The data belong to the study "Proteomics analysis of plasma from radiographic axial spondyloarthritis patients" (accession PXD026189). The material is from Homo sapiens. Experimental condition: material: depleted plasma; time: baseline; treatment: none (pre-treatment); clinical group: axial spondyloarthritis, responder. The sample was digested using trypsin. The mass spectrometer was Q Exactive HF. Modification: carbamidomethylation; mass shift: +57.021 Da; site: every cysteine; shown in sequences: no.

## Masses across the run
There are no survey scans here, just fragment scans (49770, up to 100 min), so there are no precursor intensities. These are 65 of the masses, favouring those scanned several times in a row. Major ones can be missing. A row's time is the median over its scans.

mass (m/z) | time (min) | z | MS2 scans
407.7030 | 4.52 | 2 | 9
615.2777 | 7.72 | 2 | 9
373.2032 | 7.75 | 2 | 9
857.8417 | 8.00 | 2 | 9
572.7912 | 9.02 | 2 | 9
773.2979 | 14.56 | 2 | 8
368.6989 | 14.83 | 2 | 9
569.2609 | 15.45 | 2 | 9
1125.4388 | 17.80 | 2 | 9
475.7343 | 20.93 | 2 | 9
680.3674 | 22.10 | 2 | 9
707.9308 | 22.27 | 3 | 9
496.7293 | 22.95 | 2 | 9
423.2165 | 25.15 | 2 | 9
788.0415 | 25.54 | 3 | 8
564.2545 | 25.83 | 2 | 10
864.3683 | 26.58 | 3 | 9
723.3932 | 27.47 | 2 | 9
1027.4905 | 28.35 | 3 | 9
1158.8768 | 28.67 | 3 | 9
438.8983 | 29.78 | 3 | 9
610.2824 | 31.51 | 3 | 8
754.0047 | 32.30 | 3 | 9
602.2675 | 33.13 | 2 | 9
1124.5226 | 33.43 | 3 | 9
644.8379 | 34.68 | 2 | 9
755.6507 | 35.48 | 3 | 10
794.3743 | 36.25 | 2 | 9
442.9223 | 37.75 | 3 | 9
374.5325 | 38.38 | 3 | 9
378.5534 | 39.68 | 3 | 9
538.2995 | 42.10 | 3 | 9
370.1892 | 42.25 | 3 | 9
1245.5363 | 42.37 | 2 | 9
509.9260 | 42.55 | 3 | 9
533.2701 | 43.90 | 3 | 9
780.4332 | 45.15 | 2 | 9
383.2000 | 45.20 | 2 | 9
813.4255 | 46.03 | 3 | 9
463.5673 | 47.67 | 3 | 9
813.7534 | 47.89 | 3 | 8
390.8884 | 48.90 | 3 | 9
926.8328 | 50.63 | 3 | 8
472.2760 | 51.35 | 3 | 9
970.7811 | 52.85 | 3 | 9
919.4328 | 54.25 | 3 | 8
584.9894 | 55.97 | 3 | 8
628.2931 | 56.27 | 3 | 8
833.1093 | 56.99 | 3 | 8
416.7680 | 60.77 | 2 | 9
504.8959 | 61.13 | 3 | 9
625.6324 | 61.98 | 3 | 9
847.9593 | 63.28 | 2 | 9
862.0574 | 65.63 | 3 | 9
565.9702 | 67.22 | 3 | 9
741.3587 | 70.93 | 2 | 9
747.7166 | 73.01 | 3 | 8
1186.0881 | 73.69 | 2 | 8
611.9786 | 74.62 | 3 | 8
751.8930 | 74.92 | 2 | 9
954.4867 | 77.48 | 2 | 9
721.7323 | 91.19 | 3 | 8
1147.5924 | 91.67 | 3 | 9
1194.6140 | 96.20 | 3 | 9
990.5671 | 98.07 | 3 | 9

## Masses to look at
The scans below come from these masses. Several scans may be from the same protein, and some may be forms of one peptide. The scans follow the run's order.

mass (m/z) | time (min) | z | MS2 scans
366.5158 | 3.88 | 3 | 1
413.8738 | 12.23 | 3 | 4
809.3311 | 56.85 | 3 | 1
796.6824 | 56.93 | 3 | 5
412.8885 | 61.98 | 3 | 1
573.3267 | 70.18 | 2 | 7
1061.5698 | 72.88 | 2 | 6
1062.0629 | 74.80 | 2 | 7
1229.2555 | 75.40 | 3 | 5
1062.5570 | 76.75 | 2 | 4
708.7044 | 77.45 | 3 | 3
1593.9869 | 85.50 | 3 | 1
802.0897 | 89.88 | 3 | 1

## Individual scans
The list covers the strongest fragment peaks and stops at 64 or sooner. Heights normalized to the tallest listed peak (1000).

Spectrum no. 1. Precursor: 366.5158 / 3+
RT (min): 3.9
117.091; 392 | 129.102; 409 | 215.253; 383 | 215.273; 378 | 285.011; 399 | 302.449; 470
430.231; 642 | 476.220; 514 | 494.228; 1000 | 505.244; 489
What it could be: {"M(ox)KQTVEAM(ox)K": "90%"}
Marked peaks: y1-H2O (129.102) | y4-CH4SO (430.231) | b8(2+) (476.220) | y4 (494.228) | b4 (505.244)

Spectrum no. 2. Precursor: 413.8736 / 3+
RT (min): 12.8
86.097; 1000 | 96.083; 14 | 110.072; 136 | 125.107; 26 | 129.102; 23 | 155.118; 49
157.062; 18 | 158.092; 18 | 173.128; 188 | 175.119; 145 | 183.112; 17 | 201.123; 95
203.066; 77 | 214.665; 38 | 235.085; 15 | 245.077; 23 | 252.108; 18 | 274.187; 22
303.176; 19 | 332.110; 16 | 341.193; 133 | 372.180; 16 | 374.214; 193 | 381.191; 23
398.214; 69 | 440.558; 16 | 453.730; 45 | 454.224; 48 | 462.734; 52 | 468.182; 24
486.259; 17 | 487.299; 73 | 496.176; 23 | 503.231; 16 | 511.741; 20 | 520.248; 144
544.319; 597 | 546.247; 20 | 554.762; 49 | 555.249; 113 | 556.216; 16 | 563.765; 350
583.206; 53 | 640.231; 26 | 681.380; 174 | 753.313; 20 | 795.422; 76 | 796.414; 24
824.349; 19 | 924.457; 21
What it could be: {"LSN(deam)ENHGIAQR": "99%"}
Marked peaks: imm(L/I) (86.097) | imm(H) (110.072) | y1-NH3 (158.092) | a2 (173.128) | y1 (175.119) | b2-H2O (183.112) | b2 (201.123) | internal-SN(deam) (203.066) | internal-N(deam)E (245.077) | internal-NH (252.108) | y2 (303.176) | internal-SN(deam)E (332.110) | y6(2+) (341.193) | y3 (374.214) | y7(2+) (398.214) | y8-H2O(2+) (453.730) | y8-NH3(2+) (454.224) | y8(2+) (462.734) | y4 (487.299) | internal-N(deam)ENH (496.176) | y9-NH3(2+) (511.741) | y9(2+) (520.248) | y5 (544.319) | y10-H2O(2+) (554.762) | y10-NH3(2+) (555.249) | y10(2+) (563.765) | y6 (681.380) | b7 (753.313) | y7 (795.422) | y8 (924.457)

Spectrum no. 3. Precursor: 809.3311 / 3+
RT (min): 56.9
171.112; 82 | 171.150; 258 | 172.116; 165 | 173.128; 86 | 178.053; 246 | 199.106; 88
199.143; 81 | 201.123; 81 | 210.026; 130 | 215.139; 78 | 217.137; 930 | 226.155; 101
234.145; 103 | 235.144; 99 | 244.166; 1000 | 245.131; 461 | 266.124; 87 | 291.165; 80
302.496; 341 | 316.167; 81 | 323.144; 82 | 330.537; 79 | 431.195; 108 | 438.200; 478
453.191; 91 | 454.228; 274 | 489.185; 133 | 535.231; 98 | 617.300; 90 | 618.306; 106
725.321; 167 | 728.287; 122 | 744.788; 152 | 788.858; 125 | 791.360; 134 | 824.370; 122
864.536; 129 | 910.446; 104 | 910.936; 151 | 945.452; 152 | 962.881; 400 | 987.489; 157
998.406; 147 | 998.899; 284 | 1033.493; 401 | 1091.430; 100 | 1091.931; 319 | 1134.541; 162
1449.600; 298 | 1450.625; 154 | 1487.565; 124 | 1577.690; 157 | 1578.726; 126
What it could be: {"MLADAPPQDPSCCSGALYYGSK plus a calcium ion in place of two protons (+37.947 Da), site not determined": "40%"}
Marked peaks: a2 (217.137) | y2 (234.145) | b2 (245.131) | y3 (291.165) | b3 (316.167) | b4 (431.195) | y4 (454.228) | y5 (617.300) | y13(2+) (725.321) | y9 (945.452) | y17(2+) (962.881) | y18(2+) (998.406) | y18(2+) 13C (998.899) | y20(2+) (1091.430) | y13 (1449.600)

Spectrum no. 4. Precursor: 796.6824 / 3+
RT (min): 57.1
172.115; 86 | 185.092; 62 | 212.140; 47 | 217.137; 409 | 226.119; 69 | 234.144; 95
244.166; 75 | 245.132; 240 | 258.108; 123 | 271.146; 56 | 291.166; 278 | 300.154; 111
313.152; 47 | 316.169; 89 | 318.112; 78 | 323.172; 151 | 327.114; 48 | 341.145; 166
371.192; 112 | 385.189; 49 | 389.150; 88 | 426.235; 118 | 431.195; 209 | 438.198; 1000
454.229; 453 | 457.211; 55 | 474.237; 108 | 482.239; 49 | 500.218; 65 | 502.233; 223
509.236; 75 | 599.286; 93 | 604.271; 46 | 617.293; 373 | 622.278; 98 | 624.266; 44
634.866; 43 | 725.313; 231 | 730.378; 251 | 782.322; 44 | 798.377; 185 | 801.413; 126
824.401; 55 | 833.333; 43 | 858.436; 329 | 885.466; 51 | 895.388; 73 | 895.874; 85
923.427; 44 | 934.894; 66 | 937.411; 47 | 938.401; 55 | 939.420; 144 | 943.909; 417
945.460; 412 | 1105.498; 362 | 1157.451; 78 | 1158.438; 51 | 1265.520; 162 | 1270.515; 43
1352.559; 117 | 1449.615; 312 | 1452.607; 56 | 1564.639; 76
What it could be: {"MLADAPPQDPSCCSGALYYGSK": "99%"}
Marked peaks: internal-PS (185.092) | a2 (217.137) | internal-PQ (226.119) | y2 (234.144) | b2 (245.132) | internal-ADA (258.108) | y3 (291.166) | internal-LAD (300.154) | b3 (316.169) | internal-PPQ (323.172) | internal-PQD (341.145) | internal-LADA (371.192) | b4 (431.195) | internal-PPQD (438.198) | y4 (454.229) | a5 (474.237) | b5 (502.233) | b6 (599.286) | y5 (617.293) | y11-H2O(2+) (624.266) | y13(2+) (725.313) | y6 (730.378) | y7 (801.413) | b8 (824.401) | y8 (858.436) | y16(2+) (895.388) | y17-H2O(2+) (934.894) | b9 (939.420) | y17(2+) (943.909) | y9 (945.460) | y10 (1105.498) | y11 (1265.520) | y12 (1352.559) | y13 (1449.615) | y14 (1564.639)

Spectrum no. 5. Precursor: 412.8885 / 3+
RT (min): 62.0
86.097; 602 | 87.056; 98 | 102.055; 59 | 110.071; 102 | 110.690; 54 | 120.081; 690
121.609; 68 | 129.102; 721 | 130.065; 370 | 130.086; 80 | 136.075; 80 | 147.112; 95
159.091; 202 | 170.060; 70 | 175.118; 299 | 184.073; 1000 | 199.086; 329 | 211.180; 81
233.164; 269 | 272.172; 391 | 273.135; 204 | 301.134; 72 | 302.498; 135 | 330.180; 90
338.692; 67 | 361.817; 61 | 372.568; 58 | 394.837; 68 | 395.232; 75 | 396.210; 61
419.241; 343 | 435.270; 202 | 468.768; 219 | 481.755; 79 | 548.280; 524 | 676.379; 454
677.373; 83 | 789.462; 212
What it could be: {"NWFLKEFPR": "99%"}
Marked peaks: imm(L/I) (86.097) | a1 (87.056) | imm(E) (102.055) | imm(F) (120.081) | imm(W) (159.091) | y1 (175.118) | y2 (272.172) | a2 (273.135) | b2 (301.134) | y5-NH3(2+) (330.180) | y5(2+) (338.692) | y6(2+) (395.232) | y3 (419.241) | y7(2+) (468.768) | y4 (548.280) | y5 (676.379) | y6 (789.462)

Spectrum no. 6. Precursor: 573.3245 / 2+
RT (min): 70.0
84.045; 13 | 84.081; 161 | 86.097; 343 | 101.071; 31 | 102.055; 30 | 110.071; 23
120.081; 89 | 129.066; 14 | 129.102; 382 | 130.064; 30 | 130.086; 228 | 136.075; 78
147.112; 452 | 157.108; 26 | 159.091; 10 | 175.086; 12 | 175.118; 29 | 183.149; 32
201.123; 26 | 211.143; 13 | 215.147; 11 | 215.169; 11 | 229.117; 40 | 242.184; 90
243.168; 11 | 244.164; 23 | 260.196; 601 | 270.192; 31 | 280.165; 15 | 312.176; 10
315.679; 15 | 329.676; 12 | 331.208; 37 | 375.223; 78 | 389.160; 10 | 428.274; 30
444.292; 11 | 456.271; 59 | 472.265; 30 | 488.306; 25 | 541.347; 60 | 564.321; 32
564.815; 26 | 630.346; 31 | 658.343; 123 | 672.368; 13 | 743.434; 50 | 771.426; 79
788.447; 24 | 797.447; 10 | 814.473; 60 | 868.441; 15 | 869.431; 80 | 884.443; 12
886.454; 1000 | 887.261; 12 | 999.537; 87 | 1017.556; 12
What it could be: unidentified

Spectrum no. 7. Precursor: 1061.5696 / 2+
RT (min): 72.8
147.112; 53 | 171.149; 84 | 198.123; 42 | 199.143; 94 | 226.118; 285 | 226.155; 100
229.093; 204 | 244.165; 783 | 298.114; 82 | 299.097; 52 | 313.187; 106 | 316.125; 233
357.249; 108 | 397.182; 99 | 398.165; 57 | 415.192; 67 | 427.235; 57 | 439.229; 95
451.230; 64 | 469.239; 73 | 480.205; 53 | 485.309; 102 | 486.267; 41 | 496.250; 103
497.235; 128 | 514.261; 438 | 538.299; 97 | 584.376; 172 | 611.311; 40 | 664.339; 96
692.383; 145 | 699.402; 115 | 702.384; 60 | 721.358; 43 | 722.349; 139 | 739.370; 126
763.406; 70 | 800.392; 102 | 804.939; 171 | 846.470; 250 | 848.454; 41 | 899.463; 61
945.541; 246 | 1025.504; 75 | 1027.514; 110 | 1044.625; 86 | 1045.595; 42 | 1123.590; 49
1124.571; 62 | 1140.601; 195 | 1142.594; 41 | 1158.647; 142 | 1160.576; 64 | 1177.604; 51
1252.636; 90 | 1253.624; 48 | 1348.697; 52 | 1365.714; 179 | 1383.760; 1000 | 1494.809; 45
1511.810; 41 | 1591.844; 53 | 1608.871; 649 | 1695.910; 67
What it could be: {"VVNNSPQPQNVVFDVQIPK": "99%"}
Marked peaks: y1 (147.112) | a2 (171.149) | internal-PQ-CO (198.123) | b2 (199.143) | internal-PQ (226.118) | y2-H2O (226.155) | internal-NN (229.093) | y2 (244.165) | internal-NNS-H2O (298.114) | b3 (313.187) | internal-NNS (316.125) | y3 (357.249) | internal-VNNS (415.192) | internal-PQNV (439.229) | internal-PQPQ (451.230) | y4 (485.309) | a5 (486.267) | b5-H2O (496.250) | b5-NH3 (497.235) | b5 (514.261) | internal-PQNVV (538.299) | y5 (584.376) | b6 (611.311) | internal-PQPQNV (664.339) | y12(2+) (692.383) | y6 (699.402) | b7-H2O (721.358) | b7-NH3 (722.349) | b7 (739.370) | y14(2+) (804.939) | y7 (846.470) | y15(2+) (848.454) | y8 (945.541) | y10 (1158.647) | b11-NH3 (1160.576) | b11 (1177.604) | y12 (1383.760) | y13 (1511.810) | y14-NH3 (1591.844) | y14 (1608.871) | y15 (1695.910)

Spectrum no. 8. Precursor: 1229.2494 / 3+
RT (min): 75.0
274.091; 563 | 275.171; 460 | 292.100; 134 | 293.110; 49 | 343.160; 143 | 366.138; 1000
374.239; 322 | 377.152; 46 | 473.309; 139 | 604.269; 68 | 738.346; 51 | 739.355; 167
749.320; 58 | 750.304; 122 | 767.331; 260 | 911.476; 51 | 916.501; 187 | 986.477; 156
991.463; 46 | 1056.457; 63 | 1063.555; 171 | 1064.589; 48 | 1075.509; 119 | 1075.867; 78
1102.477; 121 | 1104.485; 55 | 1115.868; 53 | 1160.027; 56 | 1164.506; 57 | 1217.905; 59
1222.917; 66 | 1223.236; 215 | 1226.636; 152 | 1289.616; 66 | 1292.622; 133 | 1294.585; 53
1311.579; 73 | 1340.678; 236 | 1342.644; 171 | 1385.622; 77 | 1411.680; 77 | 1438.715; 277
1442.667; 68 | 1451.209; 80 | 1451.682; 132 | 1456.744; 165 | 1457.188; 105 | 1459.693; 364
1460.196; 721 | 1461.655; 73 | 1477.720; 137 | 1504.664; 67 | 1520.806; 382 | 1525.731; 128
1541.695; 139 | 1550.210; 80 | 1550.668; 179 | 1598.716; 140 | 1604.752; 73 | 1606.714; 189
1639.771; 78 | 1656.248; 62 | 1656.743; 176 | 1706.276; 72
What it could be: {"N(deam)VQFNYPHTSVTDVTQNNFHNYFGGSEIVVAGK with an M+1 precursor": "45%", "NVQ(deam)FNYPHTSVTDVTQ(deam)NNFHNYFGGSEIVVAGK": "10%", "N(deam)VQFNYPHTSVTDVTQ(deam)NNFHNYFGGSEIVVAGK": "10%", "NVQ(deam)FNYPHTSVTDVTQN(deam)NFHNYFGGSEIVVAGK": "5%"}
Marked peaks for the leading candidate: y3 (275.171) | b3 (343.160) | y4 (374.239) | y5 (473.309) | b5 (604.269) | b6-H2O (749.320) | b6-NH3 (750.304) | b6 (767.331) | y10 (916.501) | b20-NH3(2+) (1164.506) | parent-H2O(3+) (1222.917) | parent-NH3(3+) (1223.236) | y12 (1226.636) | b22(2+) (1311.579) | y13 (1340.678) | y25(2+) (1342.644) | y27(2+) (1459.693) | y27(2+) 13C (1460.196) | b13 (1504.664) | b28(2+) (1606.714) | b29(2+) (1656.248) | b29(2+) 13C (1656.743)

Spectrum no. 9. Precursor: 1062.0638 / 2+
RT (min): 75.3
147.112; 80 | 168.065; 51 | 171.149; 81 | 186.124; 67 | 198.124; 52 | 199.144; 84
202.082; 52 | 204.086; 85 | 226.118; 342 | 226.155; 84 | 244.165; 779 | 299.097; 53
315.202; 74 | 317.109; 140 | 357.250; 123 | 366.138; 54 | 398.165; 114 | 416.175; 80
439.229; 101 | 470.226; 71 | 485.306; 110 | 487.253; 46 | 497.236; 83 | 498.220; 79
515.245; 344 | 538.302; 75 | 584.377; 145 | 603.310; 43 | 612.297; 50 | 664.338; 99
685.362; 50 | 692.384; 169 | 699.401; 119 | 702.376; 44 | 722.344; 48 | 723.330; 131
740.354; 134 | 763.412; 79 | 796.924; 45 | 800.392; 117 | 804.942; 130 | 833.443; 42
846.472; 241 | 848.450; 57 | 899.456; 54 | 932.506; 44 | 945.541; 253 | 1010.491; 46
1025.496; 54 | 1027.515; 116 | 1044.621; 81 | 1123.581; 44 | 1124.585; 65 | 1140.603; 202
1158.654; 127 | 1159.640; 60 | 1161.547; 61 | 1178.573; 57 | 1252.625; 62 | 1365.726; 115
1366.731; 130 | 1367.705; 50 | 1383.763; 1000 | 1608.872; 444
Against scan 7, the neutral mass is about 0.99 Da heavier. Recurring here: scan 7's y7, y8, y10, y12, y12(2+), y14, y14(2+) and y15(2+). Moved by the same mass: that scan's b5 to 515.245, b6 to 612.297, b7 to 740.354, b11 to 1178.573.
What it could be: {"VVN(deam)NSPQPQNVVFDVQIPK": "85%", "VVNN(deam)SPQPQNVVFDVQIPK": "10%"}
Too few site-determining ions to place the modification firmly.
Marked peaks for the leading candidate: y1 (147.112) | a2 (171.149) | internal-PQ-CO (198.124) | b2 (199.144) | internal-NS (202.082) | internal-PQ (226.118) | y2-H2O (226.155) | y2 (244.165) | internal-N(deam)NS-H2O (299.097) | internal-N(deam)NS (317.109) | y3 (357.250) | internal-VN(deam)NS (416.175) | internal-PQNV (439.229) | y4 (485.306) | a5 (487.253) | b5-H2O (497.236) | b5-NH3 (498.220) | b5 (515.245) | y5 (584.377) | b6 (612.297) | internal-PQPQNV (664.338) | internal-PQNVVF (685.362) | y12(2+) (692.384) | y6 (699.401) | b7-H2O (722.344) | b7-NH3 (723.330) | b7 (740.354) | y14(2+) (804.942) | y7 (846.472) | y15(2+) (848.450) | y8 (945.541) | y10 (1158.654) | b11-NH3 (1161.547) | b11 (1178.573) | y12-NH3 (1366.731) | y12 (1383.763) | y14 (1608.872)

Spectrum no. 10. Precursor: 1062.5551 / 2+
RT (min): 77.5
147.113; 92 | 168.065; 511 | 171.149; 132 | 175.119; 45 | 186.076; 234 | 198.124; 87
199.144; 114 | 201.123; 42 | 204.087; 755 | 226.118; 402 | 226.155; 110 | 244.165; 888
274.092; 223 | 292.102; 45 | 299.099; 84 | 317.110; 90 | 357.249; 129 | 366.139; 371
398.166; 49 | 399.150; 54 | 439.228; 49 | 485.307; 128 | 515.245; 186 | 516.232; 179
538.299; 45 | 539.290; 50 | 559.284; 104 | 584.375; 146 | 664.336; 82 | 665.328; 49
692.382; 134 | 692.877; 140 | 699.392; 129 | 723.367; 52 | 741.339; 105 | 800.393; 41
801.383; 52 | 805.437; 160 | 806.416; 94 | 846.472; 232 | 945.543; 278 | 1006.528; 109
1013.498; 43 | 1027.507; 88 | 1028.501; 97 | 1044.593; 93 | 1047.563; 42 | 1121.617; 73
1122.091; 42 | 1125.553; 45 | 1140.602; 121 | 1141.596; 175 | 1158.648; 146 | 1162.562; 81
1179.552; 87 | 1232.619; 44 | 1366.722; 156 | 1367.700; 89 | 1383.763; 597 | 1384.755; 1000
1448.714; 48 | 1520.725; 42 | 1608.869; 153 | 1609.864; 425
What it could be: {"VVN(deam)NSPQ(deam)PQNVVFDVQIPK": "50%", "VVNN(deam)SPQ(deam)PQNVVFDVQIPK": "45%"}
Too few site-determining ions to place the modification firmly.
Marked peaks for the leading candidate: y1 (147.113) | a2 (171.149) | internal-PQ-CO (198.124) | b2 (199.144) | internal-PQ (226.118) | y2-H2O (226.155) | y2 (244.165) | internal-N(deam)NS-H2O (299.099) | internal-N(deam)NS (317.110) | y3 (357.249) | internal-PQNV (439.228) | y4 (485.307) | b5 (515.245) | internal-PQNVV (538.299) | y5 (584.375) | internal-PQ(deam)PQNV (665.328) | y12(2+) (692.382) | b7 (741.339) | y14(2+) (805.437) | y7 (846.472) | y8 (945.543) | y10 (1158.648) | b11 (1179.552) | y12-NH3 (1366.722) | y12 (1383.763) | y12 13C (1384.755) | y14 (1609.864)

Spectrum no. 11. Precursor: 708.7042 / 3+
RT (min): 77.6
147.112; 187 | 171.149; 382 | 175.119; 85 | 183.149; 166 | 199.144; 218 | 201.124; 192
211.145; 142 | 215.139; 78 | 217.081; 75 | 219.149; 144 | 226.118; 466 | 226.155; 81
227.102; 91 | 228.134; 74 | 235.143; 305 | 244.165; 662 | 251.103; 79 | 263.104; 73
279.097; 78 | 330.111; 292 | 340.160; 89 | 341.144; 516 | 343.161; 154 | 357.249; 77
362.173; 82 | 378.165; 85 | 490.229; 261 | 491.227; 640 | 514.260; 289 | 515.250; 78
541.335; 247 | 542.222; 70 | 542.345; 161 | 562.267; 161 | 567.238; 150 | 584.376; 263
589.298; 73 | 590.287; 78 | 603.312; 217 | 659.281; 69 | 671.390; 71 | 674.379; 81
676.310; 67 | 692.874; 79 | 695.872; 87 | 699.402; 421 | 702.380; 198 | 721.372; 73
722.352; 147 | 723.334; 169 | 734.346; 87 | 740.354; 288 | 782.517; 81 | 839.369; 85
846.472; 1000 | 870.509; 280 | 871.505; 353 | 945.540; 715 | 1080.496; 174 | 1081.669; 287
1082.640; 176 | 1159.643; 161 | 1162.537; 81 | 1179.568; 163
What it could be: {"VVNNSPQ(deam)PQN(deam)VVFDVQIPK": "40%", "VVNN(deam)SPQPQN(deam)VVFDVQIPK": "20%", "VVN(deam)NSPQPQN(deam)VVFDVQIPK": "15%", "VVNNSPQ(deam)PQ(deam)NVVFDVQIPK": "10%"}
Too few site-determining ions to place the modification firmly.
Marked peaks for the leading candidate: y1 (147.112) | a2 (171.149) | internal-IP-CO (183.149) | b2 (199.144) | internal-IP (211.145) | internal-PQ (226.118) | y2-H2O (226.155) | internal-PQ(deam) (227.102) | internal-VQ (228.134) | y2 (244.165) | internal-FD (263.104) | internal-PQN(deam) (341.144) | internal-QN(deam)V (343.161) | y3 (357.249) | internal-VFD (362.173) | internal-FDVQ (490.229) | b5 (514.260) | internal-PQ(deam)PQN(deam) (567.238) | y5 (584.376) | y12(2+) (692.874) | y6 (699.402) | b7-H2O (722.352) | b7-NH3 (723.334) | b7 (740.354) | y7 (846.472) | y8 (945.540) | b10 (1080.496) | y10 (1159.643) | b11-NH3 (1162.537) | b11 (1179.568)

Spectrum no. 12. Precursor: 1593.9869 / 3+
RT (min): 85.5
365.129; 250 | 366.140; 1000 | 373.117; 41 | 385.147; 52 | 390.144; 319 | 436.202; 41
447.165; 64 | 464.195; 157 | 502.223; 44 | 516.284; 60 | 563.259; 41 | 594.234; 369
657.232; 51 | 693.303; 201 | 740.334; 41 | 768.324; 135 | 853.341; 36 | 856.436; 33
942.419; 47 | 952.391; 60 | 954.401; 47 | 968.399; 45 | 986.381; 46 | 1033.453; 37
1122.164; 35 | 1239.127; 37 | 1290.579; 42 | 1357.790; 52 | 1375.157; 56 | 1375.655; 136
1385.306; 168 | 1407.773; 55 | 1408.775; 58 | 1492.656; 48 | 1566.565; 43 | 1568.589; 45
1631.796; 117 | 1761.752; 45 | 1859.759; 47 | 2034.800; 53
What it could be: {"DTWVELWPEAEECQDEENQKQCEDLAN(deam)FTENM(ox)VVFGCPN with an M+2 precursor": "15%", "DTWVELWPEAEECQDEENQKQCEDLANFTEN(deam)M(ox)VVFGCPN with an M+2 precursor": "15%", "DTWVELWPEAEECQDEEN(deam)QKQCEDLANFTENM(ox)VVFGCPN with an M+2 precursor": "15%", "DTWVELWPEAEECQDEENQKQCEDLANFTENM(ox)VVFGCPN with an M+3 precursor": "5%"}
A deamidated peptide is hard to tell from a heavier isotope of the unmodified one.
Marked peaks for the leading candidate: internal-FGC (365.129) | y3-NH3 (373.117) | b3-H2O (385.147) | y3 (390.144) | y4 (447.165) | internal-VFGC (464.195) | y5 (594.234) | y6 (693.303)

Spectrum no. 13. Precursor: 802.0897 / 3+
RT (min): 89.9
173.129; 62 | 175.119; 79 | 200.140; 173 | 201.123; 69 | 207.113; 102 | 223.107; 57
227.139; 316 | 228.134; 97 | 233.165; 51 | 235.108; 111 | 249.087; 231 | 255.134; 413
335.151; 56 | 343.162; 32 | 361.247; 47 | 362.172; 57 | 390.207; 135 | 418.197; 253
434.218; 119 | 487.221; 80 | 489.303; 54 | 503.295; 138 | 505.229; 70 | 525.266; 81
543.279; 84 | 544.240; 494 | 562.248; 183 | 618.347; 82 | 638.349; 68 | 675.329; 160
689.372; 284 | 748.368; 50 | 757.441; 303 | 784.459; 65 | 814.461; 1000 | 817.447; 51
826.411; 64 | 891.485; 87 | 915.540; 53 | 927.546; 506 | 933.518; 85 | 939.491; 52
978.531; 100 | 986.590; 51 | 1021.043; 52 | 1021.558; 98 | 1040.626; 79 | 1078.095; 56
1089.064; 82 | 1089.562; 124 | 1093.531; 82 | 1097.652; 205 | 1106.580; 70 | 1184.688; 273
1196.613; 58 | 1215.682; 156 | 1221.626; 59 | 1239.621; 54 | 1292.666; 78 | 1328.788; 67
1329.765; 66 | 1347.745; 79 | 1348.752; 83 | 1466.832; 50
What it could be: {"NLDLDSIIAEVKAQYEEIANR": "40%"}
Marked peaks: y1 (175.119) | a2 (200.140) | b2 (228.134) | b3 (343.162) | y19(2+) (1089.064) | y19(2+) 13C (1089.562) | y9 (1093.531) | y10 (1221.626)

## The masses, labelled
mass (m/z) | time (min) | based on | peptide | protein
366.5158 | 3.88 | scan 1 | M(ox)KQTVEAM(ox)K | ITIH2
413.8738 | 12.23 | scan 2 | LSN(deam)ENHGIAQR | ITIH2
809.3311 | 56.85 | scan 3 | MLADAPPQDPSCCSGALYYGSK plus a calcium ion in place of two protons (+37.947 Da), site not determined (only a guess) | ITIH2, if the peptide is right
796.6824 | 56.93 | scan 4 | MLADAPPQDPSCCSGALYYGSK | ITIH2
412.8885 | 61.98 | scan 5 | NWFLKEFPR | APOL1
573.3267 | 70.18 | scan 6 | no label | -
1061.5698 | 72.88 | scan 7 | VVNNSPQPQNVVFDVQIPK | ITIH2
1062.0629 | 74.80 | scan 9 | VVN(deam)NSPQPQNVVFDVQIPK (site uncertain) | ITIH2
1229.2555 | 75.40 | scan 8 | N(deam)VQFNYPHTSVTDVTQNNFHNYFGGSEIVVAGK with an M+1 precursor (only a guess) | ITIH2, if the peptide is right
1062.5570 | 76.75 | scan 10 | VVN(deam)NSPQ(deam)PQNVVFDVQIPK (site uncertain) | ITIH2
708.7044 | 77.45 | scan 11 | VVNNSPQ(deam)PQN(deam)VVFDVQIPK (site uncertain) | ITIH2
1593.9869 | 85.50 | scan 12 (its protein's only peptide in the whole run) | DTWVELWPEAEECQDEENQKQCEDLAN(deam)FTENM(ox)VVFGCPN with an M+2 precursor (only a guess) | C3 of Bos taurus, a contaminant, if the peptide is right (rests on one peptide)
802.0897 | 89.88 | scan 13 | NLDLDSIIAEVKAQYEEIANR (only a guess) | -

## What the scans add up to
- Scans 1, 2, 4, 7, 9, 10 and 11: 4 peptides of Inter-alpha-trypsin inhibitor heavy chain H2 (ITIH2, P19823). These scans cover residues 94-112, 326-334, 465-475 and 639-660 of its 946 residues. Scans 3 and 8 may belong here too.